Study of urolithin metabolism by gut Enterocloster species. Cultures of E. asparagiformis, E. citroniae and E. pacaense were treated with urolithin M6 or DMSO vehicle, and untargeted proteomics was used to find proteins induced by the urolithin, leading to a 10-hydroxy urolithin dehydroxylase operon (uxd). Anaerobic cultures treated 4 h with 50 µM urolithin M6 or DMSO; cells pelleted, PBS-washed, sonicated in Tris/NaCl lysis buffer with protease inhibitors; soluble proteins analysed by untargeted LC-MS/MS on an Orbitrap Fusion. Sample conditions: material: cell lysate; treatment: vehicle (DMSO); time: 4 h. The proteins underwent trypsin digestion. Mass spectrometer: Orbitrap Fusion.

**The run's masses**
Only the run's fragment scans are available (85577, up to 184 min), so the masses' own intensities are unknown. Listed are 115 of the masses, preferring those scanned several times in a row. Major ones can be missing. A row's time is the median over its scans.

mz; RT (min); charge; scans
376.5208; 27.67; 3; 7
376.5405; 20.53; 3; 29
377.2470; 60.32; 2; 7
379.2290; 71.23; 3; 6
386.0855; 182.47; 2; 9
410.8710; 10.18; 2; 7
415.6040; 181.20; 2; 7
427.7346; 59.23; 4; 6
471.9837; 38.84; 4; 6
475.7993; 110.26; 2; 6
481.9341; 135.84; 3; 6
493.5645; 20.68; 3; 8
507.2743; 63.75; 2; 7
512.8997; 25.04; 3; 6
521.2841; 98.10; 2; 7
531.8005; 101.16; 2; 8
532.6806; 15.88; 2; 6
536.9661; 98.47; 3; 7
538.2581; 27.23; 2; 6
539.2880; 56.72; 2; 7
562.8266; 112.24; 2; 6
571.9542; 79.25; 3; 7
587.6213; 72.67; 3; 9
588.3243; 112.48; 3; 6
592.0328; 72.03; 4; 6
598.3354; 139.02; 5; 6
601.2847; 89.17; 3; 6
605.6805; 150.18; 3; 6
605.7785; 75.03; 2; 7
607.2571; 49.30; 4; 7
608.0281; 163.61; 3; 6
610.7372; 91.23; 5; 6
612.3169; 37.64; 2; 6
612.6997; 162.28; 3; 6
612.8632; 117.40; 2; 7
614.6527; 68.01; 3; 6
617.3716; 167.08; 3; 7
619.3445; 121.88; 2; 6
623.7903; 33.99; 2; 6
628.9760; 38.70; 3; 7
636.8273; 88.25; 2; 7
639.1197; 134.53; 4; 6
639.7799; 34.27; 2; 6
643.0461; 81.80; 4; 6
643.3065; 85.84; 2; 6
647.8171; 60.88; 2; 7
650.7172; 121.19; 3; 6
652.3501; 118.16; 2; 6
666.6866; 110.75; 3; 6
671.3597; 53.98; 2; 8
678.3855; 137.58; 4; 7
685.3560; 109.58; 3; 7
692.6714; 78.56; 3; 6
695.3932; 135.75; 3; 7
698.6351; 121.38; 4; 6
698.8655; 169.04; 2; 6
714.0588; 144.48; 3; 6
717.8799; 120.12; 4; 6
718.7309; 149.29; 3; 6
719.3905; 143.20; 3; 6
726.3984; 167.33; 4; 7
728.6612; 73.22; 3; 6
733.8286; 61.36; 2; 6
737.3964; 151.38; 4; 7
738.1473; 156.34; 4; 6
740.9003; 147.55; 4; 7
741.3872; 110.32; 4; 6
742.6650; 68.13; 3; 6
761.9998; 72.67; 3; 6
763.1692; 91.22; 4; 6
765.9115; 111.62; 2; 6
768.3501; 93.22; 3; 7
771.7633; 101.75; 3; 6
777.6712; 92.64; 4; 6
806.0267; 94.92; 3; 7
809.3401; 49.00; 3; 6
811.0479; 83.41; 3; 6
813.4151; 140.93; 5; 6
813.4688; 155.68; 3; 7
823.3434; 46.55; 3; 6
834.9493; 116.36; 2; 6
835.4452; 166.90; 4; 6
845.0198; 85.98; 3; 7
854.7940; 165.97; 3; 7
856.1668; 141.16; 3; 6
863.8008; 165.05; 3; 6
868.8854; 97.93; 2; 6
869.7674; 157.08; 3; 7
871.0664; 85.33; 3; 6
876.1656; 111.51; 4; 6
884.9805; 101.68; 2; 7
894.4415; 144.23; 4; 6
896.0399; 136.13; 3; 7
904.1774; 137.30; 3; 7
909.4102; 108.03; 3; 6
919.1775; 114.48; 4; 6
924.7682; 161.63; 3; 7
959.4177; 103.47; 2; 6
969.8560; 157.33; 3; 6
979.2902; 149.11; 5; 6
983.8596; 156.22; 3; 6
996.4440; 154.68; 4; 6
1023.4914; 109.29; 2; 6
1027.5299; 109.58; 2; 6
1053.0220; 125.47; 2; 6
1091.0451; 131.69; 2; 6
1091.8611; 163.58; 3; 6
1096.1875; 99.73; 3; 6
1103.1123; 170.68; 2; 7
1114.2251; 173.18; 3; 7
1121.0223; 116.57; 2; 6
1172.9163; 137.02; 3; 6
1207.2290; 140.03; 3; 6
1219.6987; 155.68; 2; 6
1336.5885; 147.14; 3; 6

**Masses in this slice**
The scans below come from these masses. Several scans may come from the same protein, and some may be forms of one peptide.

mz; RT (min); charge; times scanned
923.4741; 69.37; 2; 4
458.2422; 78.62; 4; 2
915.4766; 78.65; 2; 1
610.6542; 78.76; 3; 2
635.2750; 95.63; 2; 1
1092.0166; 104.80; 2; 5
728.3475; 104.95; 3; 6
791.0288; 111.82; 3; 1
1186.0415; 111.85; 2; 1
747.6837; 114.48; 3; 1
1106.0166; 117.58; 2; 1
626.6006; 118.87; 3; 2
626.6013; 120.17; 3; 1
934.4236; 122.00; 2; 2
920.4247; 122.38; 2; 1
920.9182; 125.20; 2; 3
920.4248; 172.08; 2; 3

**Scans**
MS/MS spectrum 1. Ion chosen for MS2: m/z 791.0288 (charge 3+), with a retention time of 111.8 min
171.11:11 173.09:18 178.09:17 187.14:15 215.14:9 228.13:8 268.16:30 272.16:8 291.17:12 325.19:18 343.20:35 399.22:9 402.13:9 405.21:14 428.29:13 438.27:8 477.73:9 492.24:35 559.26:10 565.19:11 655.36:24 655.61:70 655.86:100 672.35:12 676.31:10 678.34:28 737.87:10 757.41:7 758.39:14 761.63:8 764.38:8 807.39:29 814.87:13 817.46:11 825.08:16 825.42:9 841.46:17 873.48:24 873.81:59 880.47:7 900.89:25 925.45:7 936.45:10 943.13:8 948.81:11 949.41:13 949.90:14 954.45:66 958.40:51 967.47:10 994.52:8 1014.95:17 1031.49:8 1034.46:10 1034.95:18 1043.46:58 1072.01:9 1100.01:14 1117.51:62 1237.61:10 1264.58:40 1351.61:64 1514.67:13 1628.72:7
Peptide candidates:
  ATIGIDGDNYSFYFEK(cm)SGSNK [75%]
Source protein: Glucan-binding YG repeat protein (ABID13_002364, A0ABV2FXG7, Enterocloster citroniae), if the peptide is right
Ions assigned:
- IG internal, 171.11
- b2, 173.09
- TI-CO internal, 187.14
- TI internal, 215.14
- b3-H2O, 268.16
- TIG internal, 272.16
- b4-H2O, 325.19
- b4, 343.20
- IGID internal, 399.22
- DGDN internal, 402.13
- y4, 405.21
- b5-H2O, 438.27
- y8++, 477.73
- y5, 492.24
- y9++, 559.26
- y11++, 676.31
- y6, 678.34
- y7, 807.39
- y13++, 814.87
- y15++, 900.89
- y8-H2O, 936.45
- y16-NH3++, 949.90
- y8, 954.45
- y16++, 958.40
- y17++, 1014.95
- y18-NH3++, 1034.95
- y18++, 1043.46
- y9, 1117.51
- y10, 1264.58
- y11, 1351.61
- y12, 1514.67
- y13, 1628.72

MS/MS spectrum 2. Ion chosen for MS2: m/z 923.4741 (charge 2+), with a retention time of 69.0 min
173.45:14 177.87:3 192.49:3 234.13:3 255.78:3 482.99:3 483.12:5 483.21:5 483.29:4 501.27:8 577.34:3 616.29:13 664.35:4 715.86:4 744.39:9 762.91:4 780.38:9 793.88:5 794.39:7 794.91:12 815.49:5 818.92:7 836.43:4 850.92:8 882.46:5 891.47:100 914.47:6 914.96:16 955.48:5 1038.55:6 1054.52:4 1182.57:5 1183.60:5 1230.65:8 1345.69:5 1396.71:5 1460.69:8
Peptide candidates:
  TGVKDDKFYQSGM(ox)LLK [99%]
Source protein: Glucan-binding YG repeat protein (ABID13_002364, A0ABV2FXG7, Enterocloster citroniae)
Ions assigned:
- b5, 501.27
- y5, 577.34
- b6, 616.29
- b7, 744.39
- y13-CH4SO++, 762.91
- b14++, 793.88
- b14++ isotope, 794.39
- y13++, 794.91
- b8, 891.47
- prec-H2O++, 914.47
- prec-NH3++, 914.96
- y8, 955.48
- b9, 1054.52
- b10, 1182.57
- y10, 1230.65
- y11, 1345.69
- y12-CH4SO, 1396.71
- y12, 1460.69

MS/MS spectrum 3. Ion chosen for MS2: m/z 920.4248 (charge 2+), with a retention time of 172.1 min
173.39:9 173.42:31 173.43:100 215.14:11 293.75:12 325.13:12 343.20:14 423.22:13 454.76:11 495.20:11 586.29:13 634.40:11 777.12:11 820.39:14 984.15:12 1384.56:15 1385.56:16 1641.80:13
Peptide candidates:
  ATIGIDGDNYSFYFEK [90%]
Source protein: Glucan-binding YG repeat protein (ABID13_002364, A0ABV2FXG7, Enterocloster citroniae)
Ions assigned:
- b4, 343.20
- y3, 423.22
- y4, 586.29
- y6, 820.39
- y11, 1384.56
- y11 isotope, 1385.56

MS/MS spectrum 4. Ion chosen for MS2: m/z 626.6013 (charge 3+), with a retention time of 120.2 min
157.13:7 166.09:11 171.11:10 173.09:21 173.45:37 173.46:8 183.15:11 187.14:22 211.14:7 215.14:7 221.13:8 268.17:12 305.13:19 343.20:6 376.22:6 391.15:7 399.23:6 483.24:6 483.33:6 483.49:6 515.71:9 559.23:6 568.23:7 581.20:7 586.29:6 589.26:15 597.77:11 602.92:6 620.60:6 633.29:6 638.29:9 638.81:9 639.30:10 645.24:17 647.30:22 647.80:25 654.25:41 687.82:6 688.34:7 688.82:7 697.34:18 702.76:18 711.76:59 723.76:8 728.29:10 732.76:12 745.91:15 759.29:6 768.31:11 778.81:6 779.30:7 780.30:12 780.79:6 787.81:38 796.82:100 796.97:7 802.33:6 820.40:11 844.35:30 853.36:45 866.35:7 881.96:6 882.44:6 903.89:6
Relative to scan 3, the neutral mass is about 37.95 Da heavier. Shared peaks include that scan's b4, y4 and y6.
Peptide candidates:
  ATIGIDGDNYSFYFEK plus a calcium ion in place of two protons (+37.947 Da), site not determined [90%]
Source protein: Glucan-binding YG repeat protein (ABID13_002364, A0ABV2FXG7, Enterocloster citroniae)
Ions assigned:
- IG internal, 171.11
- b2, 173.09
- TI-CO internal, 187.14
- TI internal, 215.14
- b3-H2O, 268.17
- b4, 343.20
- IGID internal, 399.23
- y4, 586.29
- y15+++, 602.92
- prec-H2O+++, 620.60
- y10-H2O++, 645.24
- y10++, 654.25
- y11-H2O++, 702.76
- y11++, 711.76
- y12++, 768.31
- y13-H2O++, 787.81
- y13++, 796.82
- y6, 820.40
- y14-H2O++, 844.35
- y14++, 853.36
- y15++, 903.89

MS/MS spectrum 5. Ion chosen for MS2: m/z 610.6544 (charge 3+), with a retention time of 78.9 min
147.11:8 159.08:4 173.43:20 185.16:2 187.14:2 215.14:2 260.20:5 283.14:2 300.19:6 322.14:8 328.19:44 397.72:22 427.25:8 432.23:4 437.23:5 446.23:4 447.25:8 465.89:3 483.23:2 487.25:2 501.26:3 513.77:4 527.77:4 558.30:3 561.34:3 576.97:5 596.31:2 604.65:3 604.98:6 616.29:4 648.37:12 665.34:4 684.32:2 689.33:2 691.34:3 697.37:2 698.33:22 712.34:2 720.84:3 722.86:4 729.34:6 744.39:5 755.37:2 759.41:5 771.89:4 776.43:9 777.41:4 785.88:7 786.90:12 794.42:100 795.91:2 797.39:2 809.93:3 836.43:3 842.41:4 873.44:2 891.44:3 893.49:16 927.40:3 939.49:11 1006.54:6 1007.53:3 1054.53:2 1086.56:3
Against scan 2, the neutral mass is about 15.99 Da lighter. The peaks in common include scan 2's b5, b6, b7 and b9. Moved by the same mass, divided by the ion's charge: that scan's b14++ to 785.88, y5 to 561.34, y8 to 939.49, y13++ to 786.90.
Peptide candidates:
  TGVKDDKFYQSGMLLK [99%]
Source protein: Glucan-binding YG repeat protein (ABID13_002364, A0ABV2FXG7, Enterocloster citroniae)
Ions assigned:
- y1, 147.11
- b2, 159.08
- y3++, 187.14
- y2, 260.20
- b8-H2O++, 437.23
- b8++, 446.23
- KDDK internal, 487.25
- b5, 501.26
- b9++, 527.77
- y5, 561.34
- y15+++, 576.97
- prec-H2O+++, 604.65
- prec-NH3+++, 604.98
- b6, 616.29
- y6, 648.37
- y11++, 665.34
- y12++, 722.86
- b13++, 729.34
- b7, 744.39
- y7-NH3, 759.41
- y7, 776.43
- b14++, 785.88
- y13++, 786.90
- y14++, 836.43
- b15++, 842.41
- b8-H2O, 873.44
- y8, 939.49
- b9, 1054.53
- y9, 1086.56

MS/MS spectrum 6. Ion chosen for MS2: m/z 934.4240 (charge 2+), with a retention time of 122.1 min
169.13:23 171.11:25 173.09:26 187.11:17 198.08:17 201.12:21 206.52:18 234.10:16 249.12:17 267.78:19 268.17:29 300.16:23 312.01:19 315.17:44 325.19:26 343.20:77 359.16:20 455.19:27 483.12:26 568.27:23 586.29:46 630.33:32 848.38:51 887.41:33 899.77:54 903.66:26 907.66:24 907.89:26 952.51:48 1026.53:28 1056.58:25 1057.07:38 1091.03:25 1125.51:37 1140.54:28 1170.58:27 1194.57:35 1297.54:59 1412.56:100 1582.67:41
Against scan 3, this peptide measures about 28.00 Da heavier. Recurring here: that scan's b4 and y4. Moved by the same mass: scan 3's y6 to 848.38, y11 to 1412.56.
Peptide candidates:
  ATIGIDGDNYS(fo)FYFEK [85%]
Source protein: Glucan-binding YG repeat protein (ABID13_002364, A0ABV2FXG7, Enterocloster citroniae)
Ions assigned:
- b2, 173.09
- b3-H2O, 268.17
- b4-H2O, 325.19
- b4, 343.20
- y4-H2O, 568.27
- y4, 586.29
- y6, 848.38
- y8, 1125.51
- y10, 1297.54
- y11, 1412.56
- y13, 1582.67

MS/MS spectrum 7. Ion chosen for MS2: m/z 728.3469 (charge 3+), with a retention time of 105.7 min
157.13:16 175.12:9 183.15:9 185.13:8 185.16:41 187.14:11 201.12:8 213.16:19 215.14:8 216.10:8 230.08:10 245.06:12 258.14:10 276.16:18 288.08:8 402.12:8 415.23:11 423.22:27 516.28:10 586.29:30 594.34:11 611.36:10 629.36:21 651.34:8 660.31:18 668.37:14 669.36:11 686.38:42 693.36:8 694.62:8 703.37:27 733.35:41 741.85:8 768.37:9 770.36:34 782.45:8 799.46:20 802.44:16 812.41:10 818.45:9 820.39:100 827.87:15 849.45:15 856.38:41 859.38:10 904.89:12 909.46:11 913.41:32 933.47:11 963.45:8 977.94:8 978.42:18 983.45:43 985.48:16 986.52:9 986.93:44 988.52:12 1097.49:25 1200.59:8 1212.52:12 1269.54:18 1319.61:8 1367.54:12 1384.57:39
Against scan 3, this peptide measures about 343.18 Da heavier. Recurring here: that scan's y3, y4, y6 and y11. Moved by the same mass: scan 3's b4 to 686.38 (b7 here).
Peptide candidates:
  TNKATIGIDGDNYSFYFEK [99%]
Source protein: Glucan-binding YG repeat protein (ABID13_002364, A0ABV2FXG7, Enterocloster citroniae)
Ions assigned:
- TI-CO internal, 187.14
- TI internal, 215.14
- b2, 216.10
- DN internal, 230.08
- y2-H2O, 258.14
- y2, 276.16
- DGD internal, 288.08
- DGDN internal, 402.12
- b4, 415.23
- y3, 423.22
- b5, 516.28
- y4, 586.29
- b6-H2O, 611.36
- b6, 629.36
- b7-H2O, 668.37
- b7-NH3, 669.36
- b7, 686.38
- y5, 733.35
- b8, 799.46
- y6, 820.39
- y7, 983.45
- y8, 1097.49
- b12, 1200.59
- y9, 1212.52
- y10, 1269.54
- y11-NH3, 1367.54
- y11, 1384.57

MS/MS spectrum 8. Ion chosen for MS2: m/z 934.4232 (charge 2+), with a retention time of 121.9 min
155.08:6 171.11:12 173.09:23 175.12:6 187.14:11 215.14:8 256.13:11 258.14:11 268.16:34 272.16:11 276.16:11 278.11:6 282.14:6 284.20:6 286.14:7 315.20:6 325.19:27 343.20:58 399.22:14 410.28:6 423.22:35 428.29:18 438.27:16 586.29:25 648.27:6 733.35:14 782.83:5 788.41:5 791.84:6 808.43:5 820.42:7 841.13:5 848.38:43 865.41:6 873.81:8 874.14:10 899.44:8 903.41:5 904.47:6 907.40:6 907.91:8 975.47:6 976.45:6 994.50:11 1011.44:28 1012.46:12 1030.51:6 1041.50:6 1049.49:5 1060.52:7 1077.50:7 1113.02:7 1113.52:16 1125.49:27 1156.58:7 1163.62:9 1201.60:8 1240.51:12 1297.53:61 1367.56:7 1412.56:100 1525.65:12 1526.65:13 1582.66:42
The same precursor as scan 6 and at about the same time. Recurring here: scan 6's b2, b4, y4, y6, y8, y10, y11 and y13.
Peptide candidates:
  ATIGIDGDNYS(fo)FYFEK [90%]
Source protein: Glucan-binding YG repeat protein (ABID13_002364, A0ABV2FXG7, Enterocloster citroniae)
Ions assigned:
- b2-H2O, 155.08
- IG internal, 171.11
- b2, 173.09
- TI-CO internal, 187.14
- TI internal, 215.14
- y2-H2O, 258.14
- b3-H2O, 268.16
- TIG internal, 272.16
- y2, 276.16
- NY internal, 278.11
- IGI internal, 284.20
- GID internal, 286.14
- a4, 315.20
- b4-H2O, 325.19
- b4, 343.20
- IGID internal, 399.22
- y3, 423.22
- b5-H2O, 438.27
- y4, 586.29
- y5, 733.35
- y13-H2O++, 782.83
- y13++, 791.84
- y6, 848.38
- y7, 1011.44
- y8, 1125.49
- y9, 1240.51
- y10, 1297.53
- y11, 1412.56
- y12, 1525.65
- y12 isotope, 1526.65
- y13, 1582.66

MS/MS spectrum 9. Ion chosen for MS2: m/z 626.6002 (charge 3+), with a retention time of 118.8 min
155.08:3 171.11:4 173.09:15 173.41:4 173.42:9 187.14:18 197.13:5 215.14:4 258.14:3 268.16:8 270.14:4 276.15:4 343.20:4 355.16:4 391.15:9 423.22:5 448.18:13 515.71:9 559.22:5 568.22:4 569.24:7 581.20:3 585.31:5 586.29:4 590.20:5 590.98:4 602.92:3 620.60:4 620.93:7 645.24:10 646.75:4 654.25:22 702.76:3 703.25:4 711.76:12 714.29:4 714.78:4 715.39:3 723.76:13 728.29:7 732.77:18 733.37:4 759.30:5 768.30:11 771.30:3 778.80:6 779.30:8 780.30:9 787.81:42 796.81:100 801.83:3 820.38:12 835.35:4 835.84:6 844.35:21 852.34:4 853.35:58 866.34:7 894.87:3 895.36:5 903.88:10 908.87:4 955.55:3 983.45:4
Same precursor as scan 4. Recurring here: scan 4's y6, y10++, y11++, y12++, y13++, y14++, y15++ and y15+++.
Peptide candidates:
  ATIGIDGDNYSFYFEK + a calcium ion in place of two protons (+37.947 Da) (site open) [90%]
Source protein: Glucan-binding YG repeat protein (ABID13_002364, A0ABV2FXG7, Enterocloster citroniae)
Ions assigned:
- b2-H2O, 155.08
- IG internal, 171.11
- b2, 173.09
- TI-CO internal, 187.14
- TI-H2O internal, 197.13
- TI internal, 215.14
- y2-H2O, 258.14
- b3-H2O, 268.16
- y2, 276.15
- b4, 343.20
- y3, 423.22
- y14+++, 569.24
- y4, 586.29
- y15+++, 602.92
- prec-H2O+++, 620.60
- prec-NH3+++, 620.93
- y10-H2O++, 645.24
- y10++, 654.25
- y11-H2O++, 702.76
- y11-NH3++, 703.25
- y11++, 711.76
- y12-H2O++, 759.30
- y12++, 768.30
- y13-H2O++, 787.81
- y13++, 796.81
- y6, 820.38
- y14-H2O++, 844.35
- y14++, 853.35
- y15-H2O++, 894.87
- y15++, 903.88
- y7, 983.45

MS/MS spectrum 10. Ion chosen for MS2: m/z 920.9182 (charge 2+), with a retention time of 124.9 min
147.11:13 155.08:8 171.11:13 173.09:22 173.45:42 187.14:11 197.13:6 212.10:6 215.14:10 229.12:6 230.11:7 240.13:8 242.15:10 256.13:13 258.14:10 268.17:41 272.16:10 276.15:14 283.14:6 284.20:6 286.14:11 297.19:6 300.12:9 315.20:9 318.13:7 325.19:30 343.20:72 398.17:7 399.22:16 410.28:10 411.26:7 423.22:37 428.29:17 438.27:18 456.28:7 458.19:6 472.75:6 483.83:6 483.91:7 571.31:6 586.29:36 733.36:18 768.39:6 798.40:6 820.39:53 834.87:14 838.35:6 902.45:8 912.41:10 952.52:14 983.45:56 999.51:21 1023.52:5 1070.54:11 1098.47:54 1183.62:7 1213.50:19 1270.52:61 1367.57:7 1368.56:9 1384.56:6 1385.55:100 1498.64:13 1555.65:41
Against scan 3, this peptide measures about 0.99 Da heavier. Shared peaks include scan 3's b4, y3, y4 and y6. Shifted by that mass: that scan's y11 to 1385.55.
Peptide candidates:
  ATIGIDGDN(deam)YSFYFEK [99%]
Source protein: Glucan-binding YG repeat protein (ABID13_002364, A0ABV2FXG7, Enterocloster citroniae)
Ions assigned:
- y1, 147.11
- b2-H2O, 155.08
- IG internal, 171.11
- b2, 173.09
- TI-CO internal, 187.14
- TI-H2O internal, 197.13
- TI internal, 215.14
- ID internal, 229.12
- y2-H2O, 258.14
- b3-H2O, 268.17
- TIG internal, 272.16
- y2, 276.15
- IGI internal, 284.20
- GID internal, 286.14
- a4, 315.20
- b4-H2O, 325.19
- b4, 343.20
- YSF internal, 398.17
- IGID internal, 399.22
- y3, 423.22
- a5, 428.29
- b5-H2O, 438.27
- b5, 456.28
- b6, 571.31
- y4, 586.29
- y5, 733.36
- y6, 820.39
- y14++, 834.87
- y7, 983.45
- y8, 1098.47
- y9, 1213.50
- y10, 1270.52
- y11, 1385.55
- y12, 1498.64
- y13, 1555.65

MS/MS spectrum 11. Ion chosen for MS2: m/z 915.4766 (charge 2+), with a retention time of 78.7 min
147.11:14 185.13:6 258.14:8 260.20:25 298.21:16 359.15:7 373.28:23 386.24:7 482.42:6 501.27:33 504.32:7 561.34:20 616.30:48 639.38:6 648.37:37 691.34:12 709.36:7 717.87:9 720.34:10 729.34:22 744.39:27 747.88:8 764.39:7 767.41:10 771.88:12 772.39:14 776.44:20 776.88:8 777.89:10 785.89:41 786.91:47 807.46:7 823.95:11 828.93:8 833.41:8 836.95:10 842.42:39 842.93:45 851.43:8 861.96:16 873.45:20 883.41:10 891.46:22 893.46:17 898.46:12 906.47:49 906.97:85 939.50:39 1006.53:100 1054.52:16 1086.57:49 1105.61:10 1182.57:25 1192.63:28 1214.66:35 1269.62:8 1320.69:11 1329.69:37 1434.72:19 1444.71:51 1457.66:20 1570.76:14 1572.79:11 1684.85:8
The same neutral mass as scan 5, at another charge and at about the same time. The peaks in common include that scan's y1, y2, y5, y6, y7, y8, y9 and y13++.
Peptide candidates:
  TGVKDDKFYQSGMLLK [99%]
Source protein: Glucan-binding YG repeat protein (ABID13_002364, A0ABV2FXG7, Enterocloster citroniae)
Ions assigned:
- y1, 147.11
- b3, 258.14
- y2, 260.20
- y3, 373.28
- b4, 386.24
- b5, 501.27
- y4, 504.32
- y5, 561.34
- b6, 616.30
- y6, 648.37
- b13-H2O++, 720.34
- b13++, 729.34
- b7, 744.39
- y7, 776.44
- b14-H2O++, 776.88
- y13-H2O++, 777.89
- b14++, 785.89
- y13++, 786.91
- b15-H2O++, 833.41
- b15++, 842.42
- b15++ isotope, 842.93
- b8-H2O, 873.45
- b8, 891.46
- prec-H2O++, 906.47
- prec-NH3++, 906.97
- y8, 939.50
- b9, 1054.52
- y9, 1086.57
- b10, 1182.57
- y10, 1214.66
- b11, 1269.62
- y11, 1329.69
- y12, 1444.71
- b13, 1457.66
- b14, 1570.76
- y13, 1572.79
Another precursor seems to contribute: AIIVNQSVPGTTEAFRK (2+), giving b2 185.13, b3 298.21, b6 639.38, y9 1006.53, y10 1105.61, y11 1192.63, y12 1320.69, y13 1434.72

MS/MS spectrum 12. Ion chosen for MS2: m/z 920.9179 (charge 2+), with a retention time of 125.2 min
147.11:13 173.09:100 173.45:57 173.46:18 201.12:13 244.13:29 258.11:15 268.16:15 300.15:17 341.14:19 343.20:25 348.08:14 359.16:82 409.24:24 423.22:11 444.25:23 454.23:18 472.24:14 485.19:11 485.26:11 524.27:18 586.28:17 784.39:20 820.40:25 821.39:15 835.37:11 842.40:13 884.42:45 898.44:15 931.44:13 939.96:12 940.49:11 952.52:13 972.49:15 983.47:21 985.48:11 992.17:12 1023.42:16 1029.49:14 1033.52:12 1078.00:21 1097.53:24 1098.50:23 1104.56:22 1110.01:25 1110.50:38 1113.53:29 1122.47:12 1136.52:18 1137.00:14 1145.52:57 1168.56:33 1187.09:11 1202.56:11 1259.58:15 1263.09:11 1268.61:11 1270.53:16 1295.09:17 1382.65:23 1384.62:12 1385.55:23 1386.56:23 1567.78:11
Same precursor as scan 10 and at about the same time. Recurring here: that scan's b4, y1, y3, y4, y6, y7, y10 and y11.
Peptide candidates:
  ATIGIDGDN(deam)YSFYFEK [95%]
Source protein: Glucan-binding YG repeat protein (ABID13_002364, A0ABV2FXG7, Enterocloster citroniae)
Ions assigned:
- y1, 147.11
- b2, 173.09
- b3-H2O, 268.16
- b4, 343.20
- y3, 423.22
- y4, 586.28
- y6, 820.40
- y7, 983.47
- y10, 1270.53
- y11, 1385.55
- y11 isotope, 1386.56

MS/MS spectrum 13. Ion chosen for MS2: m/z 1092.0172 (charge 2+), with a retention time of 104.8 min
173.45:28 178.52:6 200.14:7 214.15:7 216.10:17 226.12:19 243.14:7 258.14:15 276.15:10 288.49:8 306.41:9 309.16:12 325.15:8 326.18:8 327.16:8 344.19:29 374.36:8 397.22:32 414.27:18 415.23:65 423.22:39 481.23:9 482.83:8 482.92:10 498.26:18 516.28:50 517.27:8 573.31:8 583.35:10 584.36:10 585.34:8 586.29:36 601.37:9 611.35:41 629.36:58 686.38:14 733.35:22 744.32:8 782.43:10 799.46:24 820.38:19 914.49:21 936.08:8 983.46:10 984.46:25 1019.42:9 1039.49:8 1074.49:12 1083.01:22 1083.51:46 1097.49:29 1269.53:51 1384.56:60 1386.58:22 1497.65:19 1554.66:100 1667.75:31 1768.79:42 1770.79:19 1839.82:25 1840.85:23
The same neutral mass as scan 7, at another charge. The peaks in common include scan 7's y3, y4, y5, y6, y7, y8, y10 and y11.
Peptide candidates:
  TNKATIGIDGDNYSFYFEK [99%]
Source protein: Glucan-binding YG repeat protein (ABID13_002364, A0ABV2FXG7, Enterocloster citroniae)
Ions assigned:
- KA internal, 200.14
- b2, 216.10
- NK internal, 243.14
- y2-H2O, 258.14
- y2, 276.15
- b3-H2O, 326.18
- b3-NH3, 327.16
- b3, 344.19
- b4-H2O, 397.22
- KATI internal, 414.27
- b4, 415.23
- y3, 423.22
- b5-H2O, 498.26
- b5, 516.28
- y4, 586.29
- b6-H2O, 611.35
- b6, 629.36
- b7, 686.38
- y5, 733.35
- b8-NH3, 782.43
- b8, 799.46
- y6, 820.38
- b9, 914.49
- y7, 983.46
- y17++, 984.46
- prec-H2O++, 1083.01
- prec-NH3++, 1083.51
- y8, 1097.49
- y10, 1269.53
- y11, 1384.56
- y12, 1497.65
- y13, 1554.66
- y14, 1667.75
- y15, 1768.79
- y16, 1839.82

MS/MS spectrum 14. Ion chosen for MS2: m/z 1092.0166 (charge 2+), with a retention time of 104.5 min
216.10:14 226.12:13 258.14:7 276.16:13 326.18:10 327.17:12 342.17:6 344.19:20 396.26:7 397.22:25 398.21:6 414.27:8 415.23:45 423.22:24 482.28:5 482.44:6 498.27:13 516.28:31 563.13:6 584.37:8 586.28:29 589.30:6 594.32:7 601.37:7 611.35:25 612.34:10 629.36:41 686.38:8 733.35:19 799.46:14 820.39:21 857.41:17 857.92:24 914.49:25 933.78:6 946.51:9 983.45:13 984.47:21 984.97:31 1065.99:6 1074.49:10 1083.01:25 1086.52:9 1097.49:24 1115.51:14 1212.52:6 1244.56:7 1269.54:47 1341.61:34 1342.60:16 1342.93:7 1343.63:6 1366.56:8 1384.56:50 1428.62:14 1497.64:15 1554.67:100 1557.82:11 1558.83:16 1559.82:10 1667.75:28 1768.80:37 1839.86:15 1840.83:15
The same neutral mass as scan 7, at another charge. Shared peaks include scan 7's y4, y5, y6, y7, y8, y9, y10 and y11.
Peptide candidates:
  TNKATIGIDGDNYSFYFEK [99%]
Source protein: Glucan-binding YG repeat protein (ABID13_002364, A0ABV2FXG7, Enterocloster citroniae)
Ions assigned:
- b2, 216.10
- y2-H2O, 258.14
- y2, 276.16
- b3-H2O, 326.18
- b3-NH3, 327.17
- b3, 344.19
- b4-H2O, 397.22
- b4-NH3, 398.21
- KATI internal, 414.27
- b4, 415.23
- y3, 423.22
- b5-H2O, 498.27
- b5, 516.28
- y4, 586.28
- b6-H2O, 611.35
- b6-NH3, 612.34
- b6, 629.36
- b7, 686.38
- y5, 733.35
- b8, 799.46
- y6, 820.39
- b9, 914.49
- y7, 983.45
- y17++, 984.47
- y17++ isotope, 984.97
- prec-H2O++, 1083.01
- b11, 1086.52
- y8, 1097.49
- y9, 1212.52
- y10, 1269.54
- y11-H2O, 1366.56
- y11, 1384.56
- y12, 1497.64
- y13, 1554.67
- y14, 1667.75
- y15, 1768.80
- y16, 1839.86

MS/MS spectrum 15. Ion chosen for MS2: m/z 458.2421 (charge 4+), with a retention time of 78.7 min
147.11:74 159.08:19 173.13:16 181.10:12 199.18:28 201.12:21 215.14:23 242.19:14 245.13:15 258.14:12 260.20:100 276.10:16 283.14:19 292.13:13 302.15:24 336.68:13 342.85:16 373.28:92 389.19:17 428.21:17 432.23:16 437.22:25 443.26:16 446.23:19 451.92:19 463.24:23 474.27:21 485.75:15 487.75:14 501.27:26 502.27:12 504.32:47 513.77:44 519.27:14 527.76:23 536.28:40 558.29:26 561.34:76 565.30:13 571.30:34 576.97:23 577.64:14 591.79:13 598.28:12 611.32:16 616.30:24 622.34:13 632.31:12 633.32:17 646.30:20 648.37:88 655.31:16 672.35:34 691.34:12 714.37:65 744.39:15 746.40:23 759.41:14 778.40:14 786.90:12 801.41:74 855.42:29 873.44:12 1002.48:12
The same neutral mass as scan 11, in a different charge state and at about the same time. Shared peaks include scan 11's b7, y1, y2, y3, y4, y5, y6 and y13++.
Peptide candidates:
  TGVKDDKFYQSGMLLK [99%]
Source protein: Glucan-binding YG repeat protein (ABID13_002364, A0ABV2FXG7, Enterocloster citroniae)
Ions assigned:
- y1, 147.11
- b2, 159.08
- y2-H2O, 242.19
- ML internal, 245.13
- b3, 258.14
- y2, 260.20
- SGM internal, 276.10
- YQ internal, 292.13
- GML internal, 302.15
- y3, 373.28
- SGML internal, 389.19
- b8-H2O++, 437.22
- b8++, 446.23
- b5, 501.27
- y4, 504.32
- b9++, 527.76
- y5, 561.34
- y15+++, 576.97
- b10++, 591.79
- b6-H2O, 598.28
- b6, 616.30
- y6, 648.37
- b12-NH3++, 655.31
- b7, 744.39
- y7-NH3, 759.41
- y13-NH3++, 778.40
- y13++, 786.90
- b8-H2O, 873.44

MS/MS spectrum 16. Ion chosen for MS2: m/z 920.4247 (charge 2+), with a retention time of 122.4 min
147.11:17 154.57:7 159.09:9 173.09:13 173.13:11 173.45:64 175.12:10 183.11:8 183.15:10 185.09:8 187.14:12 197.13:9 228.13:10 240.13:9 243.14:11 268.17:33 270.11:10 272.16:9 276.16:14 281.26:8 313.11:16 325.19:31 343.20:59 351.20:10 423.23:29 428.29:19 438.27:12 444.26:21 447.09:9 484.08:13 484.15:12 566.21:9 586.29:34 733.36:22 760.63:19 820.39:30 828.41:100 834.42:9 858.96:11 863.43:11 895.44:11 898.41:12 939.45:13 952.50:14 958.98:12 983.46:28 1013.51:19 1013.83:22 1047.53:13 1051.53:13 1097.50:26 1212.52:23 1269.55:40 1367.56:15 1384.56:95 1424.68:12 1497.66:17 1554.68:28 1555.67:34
Same precursor as scan 3, but 50 min earlier. The peaks in common include scan 3's b4, y3, y4, y6 and y11.
Peptide candidates:
  ATIGIDGDNYSFYFEK [99%]
Source protein: Glucan-binding YG repeat protein (ABID13_002364, A0ABV2FXG7, Enterocloster citroniae)
Ions assigned:
- y1, 147.11
- b2, 173.09
- b3-H2O, 268.17
- TIG internal, 272.16
- y2, 276.16
- b4-H2O, 325.19
- b4, 343.20
- y3, 423.23
- b5-H2O, 438.27
- y4, 586.29
- y5, 733.36
- y6, 820.39
- y7, 983.46
- y8, 1097.50
- y9, 1212.52
- y10, 1269.55
- y11-NH3, 1367.56
- y11, 1384.56
- y12, 1497.66
- y13, 1554.68

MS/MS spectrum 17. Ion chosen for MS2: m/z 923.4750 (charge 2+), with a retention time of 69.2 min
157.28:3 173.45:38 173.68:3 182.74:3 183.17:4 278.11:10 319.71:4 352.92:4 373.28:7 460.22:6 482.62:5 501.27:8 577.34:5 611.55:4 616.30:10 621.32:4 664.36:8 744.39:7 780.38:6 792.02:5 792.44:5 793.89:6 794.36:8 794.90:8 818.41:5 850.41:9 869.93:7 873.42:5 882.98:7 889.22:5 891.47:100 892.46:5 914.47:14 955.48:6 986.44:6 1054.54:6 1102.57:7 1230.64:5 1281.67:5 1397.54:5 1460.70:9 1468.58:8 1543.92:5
Same precursor as scan 2 and at about the same time. Recurring here: that scan's b8, b9, b14++, y5, y8, y10, y12 and y13++.
Peptide candidates:
  TGVKDDKFYQSGM(ox)LLK [99%]
Source protein: Glucan-binding YG repeat protein (ABID13_002364, A0ABV2FXG7, Enterocloster citroniae)
Ions assigned:
- y3, 373.28
- b5, 501.27
- y5, 577.34
- b6, 616.30
- y6, 664.36
- b7, 744.39
- y7, 792.44
- b14++, 793.89
- y13++, 794.90
- b15++, 850.41
- b8, 891.47
- prec-H2O++, 914.47
- y8, 955.48
- b9, 1054.54
- y9, 1102.57
- y10, 1230.64
- y12, 1460.70

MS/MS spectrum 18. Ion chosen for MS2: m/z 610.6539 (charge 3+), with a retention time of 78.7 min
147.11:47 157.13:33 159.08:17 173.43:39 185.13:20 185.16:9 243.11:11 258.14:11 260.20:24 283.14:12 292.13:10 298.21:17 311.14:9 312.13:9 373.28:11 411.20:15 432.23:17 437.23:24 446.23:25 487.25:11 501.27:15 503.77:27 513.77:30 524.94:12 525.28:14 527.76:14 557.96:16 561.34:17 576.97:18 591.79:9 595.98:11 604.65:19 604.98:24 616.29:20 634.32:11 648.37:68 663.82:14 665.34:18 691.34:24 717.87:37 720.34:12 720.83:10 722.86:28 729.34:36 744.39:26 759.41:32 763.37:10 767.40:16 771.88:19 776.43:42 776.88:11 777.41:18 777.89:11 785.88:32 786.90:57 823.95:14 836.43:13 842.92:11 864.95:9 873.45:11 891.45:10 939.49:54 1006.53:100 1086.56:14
The same neutral mass as scan 15, in a different charge state and at about the same time. Shared peaks include that scan's b10++, y1, y2, y3, y5, y6, y13++ and y15+++.
Peptide candidates:
  TGVKDDKFYQSGMLLK [99%]
Source protein: Glucan-binding YG repeat protein (ABID13_002364, A0ABV2FXG7, Enterocloster citroniae)
Ions assigned:
- y1, 147.11
- b2, 159.08
- b3, 258.14
- y2, 260.20
- FY-CO internal, 283.14
- YQ internal, 292.13
- FY internal, 311.14
- y3, 373.28
- b8-H2O++, 437.23
- b8++, 446.23
- KDDK internal, 487.25
- b5, 501.27
- y13+++, 524.94
- y13+++ isotope, 525.28
- b9++, 527.76
- y14+++, 557.96
- y5, 561.34
- y15+++, 576.97
- b10++, 591.79
- prec-H2O+++, 604.65
- prec-NH3+++, 604.98
- b6, 616.29
- y6, 648.37
- b12++, 663.82
- y11++, 665.34
- b13-NH3++, 720.83
- y12++, 722.86
- b13++, 729.34
- b7, 744.39
- y7-NH3, 759.41
- y7, 776.43
- b14-H2O++, 776.88
- b14++, 785.88
- y13++, 786.90
- y14++, 836.43
- y15++, 864.95
- b8-H2O, 873.45
- b8, 891.45
- y8, 939.49
- y9, 1086.56

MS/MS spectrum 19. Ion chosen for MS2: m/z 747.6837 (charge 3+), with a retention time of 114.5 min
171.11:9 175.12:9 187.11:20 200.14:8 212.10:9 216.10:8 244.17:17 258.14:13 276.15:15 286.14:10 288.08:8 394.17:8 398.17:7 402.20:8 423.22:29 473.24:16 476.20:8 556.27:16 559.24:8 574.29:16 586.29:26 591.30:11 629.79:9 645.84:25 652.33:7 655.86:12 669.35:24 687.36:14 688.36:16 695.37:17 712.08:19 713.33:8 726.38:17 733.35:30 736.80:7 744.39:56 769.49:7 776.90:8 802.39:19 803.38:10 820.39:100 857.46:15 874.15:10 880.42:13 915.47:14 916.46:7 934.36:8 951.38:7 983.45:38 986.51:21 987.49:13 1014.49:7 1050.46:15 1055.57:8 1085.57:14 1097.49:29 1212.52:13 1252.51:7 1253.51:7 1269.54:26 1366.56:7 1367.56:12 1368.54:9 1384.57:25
Against scan 13, the neutral mass is about 58.01 Da heavier. Shared peaks include that scan's y3, y4, y5, y6, y7, y8, y10 and y11. Shifted by that mass: that scan's b3 to 402.20, b4 to 473.24, b5 to 574.29, b6 to 687.36, b7 to 744.39.
Peptide candidates:
  TNK(cm)ATIGIDGDNYSFYFEK [75%]
Source protein: Glucan-binding YG repeat protein (ABID13_002364, A0ABV2FXG7, Enterocloster citroniae), if the peptide is right
Ions assigned:
- IG internal, 171.11
- b2, 216.10
- y2-H2O, 258.14
- y2, 276.15
- GID internal, 286.14
- DGD internal, 288.08
- YSF internal, 398.17
- b3, 402.20
- y3, 423.22
- b4, 473.24
- b5-H2O, 556.27
- b5, 574.29
- y4, 586.29
- b12++, 629.79
- b6-H2O, 669.35
- b6, 687.36
- b7-H2O, 726.38
- y5, 733.35
- b7, 744.39
- y6, 820.39
- b8, 857.46
- y7, 983.45
- y8, 1097.49
- y9, 1212.52
- y10-NH3, 1252.51
- y10-NH3 isotope, 1253.51
- y10, 1269.54
- y11-H2O, 1366.56
- y11-H2O isotope, 1367.56
- y11, 1384.57

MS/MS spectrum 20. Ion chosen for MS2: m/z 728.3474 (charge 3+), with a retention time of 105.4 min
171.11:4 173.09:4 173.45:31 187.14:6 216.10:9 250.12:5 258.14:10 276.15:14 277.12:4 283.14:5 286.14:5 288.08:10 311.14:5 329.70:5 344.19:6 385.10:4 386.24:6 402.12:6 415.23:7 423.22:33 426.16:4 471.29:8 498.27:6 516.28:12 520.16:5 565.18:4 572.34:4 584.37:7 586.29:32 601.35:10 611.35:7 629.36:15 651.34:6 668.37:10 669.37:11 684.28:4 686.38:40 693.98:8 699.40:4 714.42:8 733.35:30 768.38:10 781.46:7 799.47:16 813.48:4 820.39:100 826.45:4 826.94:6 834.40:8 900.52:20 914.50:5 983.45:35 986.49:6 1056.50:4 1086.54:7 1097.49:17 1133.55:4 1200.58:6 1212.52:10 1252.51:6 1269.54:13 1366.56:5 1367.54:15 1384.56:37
The same neutral mass as scan 13, at another charge. Recurring here: scan 13's y3, y4, y5, y6, y7, y8, y10 and y11.
Peptide candidates:
  TNKATIGIDGDNYSFYFEK [99%]
Source protein: Glucan-binding YG repeat protein (ABID13_002364, A0ABV2FXG7, Enterocloster citroniae)
Ions assigned:
- IG internal, 171.11
- b2, 216.10
- y2-H2O, 258.14
- y2, 276.15
- FE internal, 277.12
- FY-CO internal, 283.14
- GID internal, 286.14
- DGD internal, 288.08
- FY internal, 311.14
- b3, 344.19
- DGDN internal, 402.12
- b4, 415.23
- y3, 423.22
- b5-H2O, 498.27
- b5, 516.28
- y4, 586.29
- b6-H2O, 611.35
- b6, 629.36
- b7-H2O, 668.37
- b7, 686.38
- y5, 733.35
- b8-H2O, 781.46
- b8, 799.47
- y6, 820.39
- b9, 914.50
- y7, 983.45
- b11, 1086.54
- y8, 1097.49
- b12, 1200.58
- y9, 1212.52
- y10-NH3, 1252.51
- y10, 1269.54
- y11-H2O, 1366.56
- y11-NH3, 1367.54
- y11, 1384.56

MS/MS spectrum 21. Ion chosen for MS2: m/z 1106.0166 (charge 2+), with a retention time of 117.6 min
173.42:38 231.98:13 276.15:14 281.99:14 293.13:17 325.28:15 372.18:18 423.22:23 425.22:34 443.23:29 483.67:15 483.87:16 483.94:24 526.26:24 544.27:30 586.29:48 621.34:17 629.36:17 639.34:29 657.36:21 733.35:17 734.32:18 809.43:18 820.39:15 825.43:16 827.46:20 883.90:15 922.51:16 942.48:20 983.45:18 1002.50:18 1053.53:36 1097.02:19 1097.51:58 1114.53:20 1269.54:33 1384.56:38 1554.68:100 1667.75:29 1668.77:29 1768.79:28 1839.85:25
Relative to scan 20, the neutral mass is about 28.00 Da heavier. Recurring here: that scan's y3, y4, y5, y6, y7, y8, y10 and y11. Moved by the same mass: scan 20's b3 to 372.18, b4 to 443.23, b5 to 544.27, b6 to 657.36, b8 to 827.46.
Peptide candidates:
  (fo)-TNKATIGIDGDNYSFYFEK [85%]
Source protein: Glucan-binding YG repeat protein (ABID13_002364, A0ABV2FXG7, Enterocloster citroniae)
Ions assigned:
- y2, 276.15
- b3, 372.18
- y3, 423.22
- b4-H2O, 425.22
- b4, 443.23
- b5-H2O, 526.26
- b5, 544.27
- y4, 586.29
- a6, 629.36
- b6-H2O, 639.34
- b6, 657.36
- y5, 733.35
- y6, 820.39
- b8, 827.46
- b9, 942.48
- y7, 983.45
- prec-H2O++, 1097.02
- y8, 1097.51
- b11, 1114.53
- y10, 1269.54
- y11, 1384.56
- y13, 1554.68
- y14, 1667.75
- y15, 1768.79
- y16, 1839.85

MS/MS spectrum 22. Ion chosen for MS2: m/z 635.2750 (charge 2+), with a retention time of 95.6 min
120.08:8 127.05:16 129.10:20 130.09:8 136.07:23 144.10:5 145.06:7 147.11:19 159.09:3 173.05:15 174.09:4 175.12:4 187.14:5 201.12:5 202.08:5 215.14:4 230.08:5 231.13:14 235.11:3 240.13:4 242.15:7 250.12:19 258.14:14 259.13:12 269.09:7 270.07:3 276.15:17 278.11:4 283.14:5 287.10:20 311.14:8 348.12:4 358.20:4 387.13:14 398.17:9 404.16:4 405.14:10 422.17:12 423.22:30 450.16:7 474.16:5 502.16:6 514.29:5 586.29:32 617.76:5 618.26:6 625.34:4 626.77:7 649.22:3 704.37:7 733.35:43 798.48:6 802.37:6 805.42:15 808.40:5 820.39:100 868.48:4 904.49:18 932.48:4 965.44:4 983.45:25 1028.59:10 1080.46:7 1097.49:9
Compared with scan 16, the neutral mass is about 570.30 Da lighter. The peaks in common include scan 16's y1, y2, y3, y4, y5, y6, y7 and y8.
Peptide candidates:
  GDNYSFYFEK [99%]
Source protein: Glucan-binding YG repeat protein (ABID13_002364, A0ABV2FXG7, Enterocloster citroniae)
Ions assigned:
- imm(F), 120.08
- y1-H2O, 129.10
- y1-NH3, 130.09
- imm(Y), 136.07
- a2, 145.06
- y1, 147.11
- b2, 173.05
- DN-CO internal, 202.08
- DN internal, 230.08
- SF internal, 235.11
- NY-CO internal, 250.12
- y2-H2O, 258.14
- y2-NH3, 259.13
- b3-H2O, 269.09
- b3-NH3, 270.07
- y2, 276.15
- NY internal, 278.11
- FY-CO internal, 283.14
- b3, 287.10
- FY internal, 311.14
- YSF internal, 398.17
- a4, 422.17
- y3, 423.22
- b4, 450.16
- y4, 586.29
- prec-NH3++, 626.77
- y5, 733.35
- y6-H2O, 802.37
- y6, 820.39
- y7-H2O, 965.44
- y7, 983.45
- y8-NH3, 1080.46
- y8, 1097.49

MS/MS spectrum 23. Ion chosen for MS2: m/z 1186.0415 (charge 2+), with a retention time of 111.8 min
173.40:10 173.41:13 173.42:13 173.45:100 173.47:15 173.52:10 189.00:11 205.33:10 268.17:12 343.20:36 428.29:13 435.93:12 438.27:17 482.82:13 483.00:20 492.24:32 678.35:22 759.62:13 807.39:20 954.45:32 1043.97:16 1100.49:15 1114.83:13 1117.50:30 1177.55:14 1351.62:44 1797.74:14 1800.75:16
Peptide candidates:
  ATIGIDGDNYSFYFEK(cm)SGSNK [40%]
Source protein: Glucan-binding YG repeat protein (ABID13_002364, A0ABV2FXG7, Enterocloster citroniae), if the peptide is right
Ions assigned:
- b3-H2O, 268.17
- b4, 343.20
- b5-H2O, 438.27
- y5, 492.24
- y6, 678.35
- y7, 807.39
- y8, 954.45
- y9-NH3, 1100.49
- y9, 1117.50
- y11, 1351.62
- y15, 1800.75

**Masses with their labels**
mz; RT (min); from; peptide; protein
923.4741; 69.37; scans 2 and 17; TGVKDDKFYQSGM(ox)LLK; Glucan-binding YG repeat protein (A0ABV2FXG7)
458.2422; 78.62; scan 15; TGVKDDKFYQSGMLLK; Glucan-binding YG repeat protein (A0ABV2FXG7)
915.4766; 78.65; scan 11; TGVKDDKFYQSGMLLK; Glucan-binding YG repeat protein (A0ABV2FXG7)
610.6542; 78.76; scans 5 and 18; TGVKDDKFYQSGMLLK; Glucan-binding YG repeat protein (A0ABV2FXG7)
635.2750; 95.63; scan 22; GDNYSFYFEK; Glucan-binding YG repeat protein (A0ABV2FXG7)
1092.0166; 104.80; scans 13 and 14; TNKATIGIDGDNYSFYFEK; Glucan-binding YG repeat protein (A0ABV2FXG7)
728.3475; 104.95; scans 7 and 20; TNKATIGIDGDNYSFYFEK; Glucan-binding YG repeat protein (A0ABV2FXG7)
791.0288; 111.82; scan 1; ATIGIDGDNYSFYFEK(cm)SGSNK (uncertain); Glucan-binding YG repeat protein (A0ABV2FXG7), if the peptide is right
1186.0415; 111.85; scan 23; ATIGIDGDNYSFYFEK(cm)SGSNK (only a guess); Glucan-binding YG repeat protein (A0ABV2FXG7), if the peptide is right
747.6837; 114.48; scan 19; TNK(cm)ATIGIDGDNYSFYFEK (uncertain); Glucan-binding YG repeat protein (A0ABV2FXG7), if the peptide is right
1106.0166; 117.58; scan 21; (fo)-TNKATIGIDGDNYSFYFEK; Glucan-binding YG repeat protein (A0ABV2FXG7)
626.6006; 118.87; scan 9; ATIGIDGDNYSFYFEK + a calcium ion in place of two protons (+37.947 Da) (site open); Glucan-binding YG repeat protein (A0ABV2FXG7)
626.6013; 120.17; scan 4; ATIGIDGDNYSFYFEK + a calcium ion in place of two protons (+37.947 Da) (site open); Glucan-binding YG repeat protein (A0ABV2FXG7)
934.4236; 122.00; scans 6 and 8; ATIGIDGDNYS(fo)FYFEK; Glucan-binding YG repeat protein (A0ABV2FXG7)
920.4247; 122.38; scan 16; ATIGIDGDNYSFYFEK; Glucan-binding YG repeat protein (A0ABV2FXG7)
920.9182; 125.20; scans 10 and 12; ATIGIDGDN(deam)YSFYFEK; Glucan-binding YG repeat protein (A0ABV2FXG7)
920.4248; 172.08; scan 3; ATIGIDGDNYSFYFEK; Glucan-binding YG repeat protein (A0ABV2FXG7)

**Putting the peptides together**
- Scans 2, 3, 4, 5, 6, 7, 8, 9, 10, 11, 12, 13, 14, 15, 16, 17, 18, 20, 21 and 22: 4 peptides of Glucan-binding YG repeat protein (ABID13_002364, A0ABV2FXG7, Enterocloster citroniae). These scans cover residues 422-440 and 450-465 of its 583 residues. Scans 1, 19 and 23 may belong here too.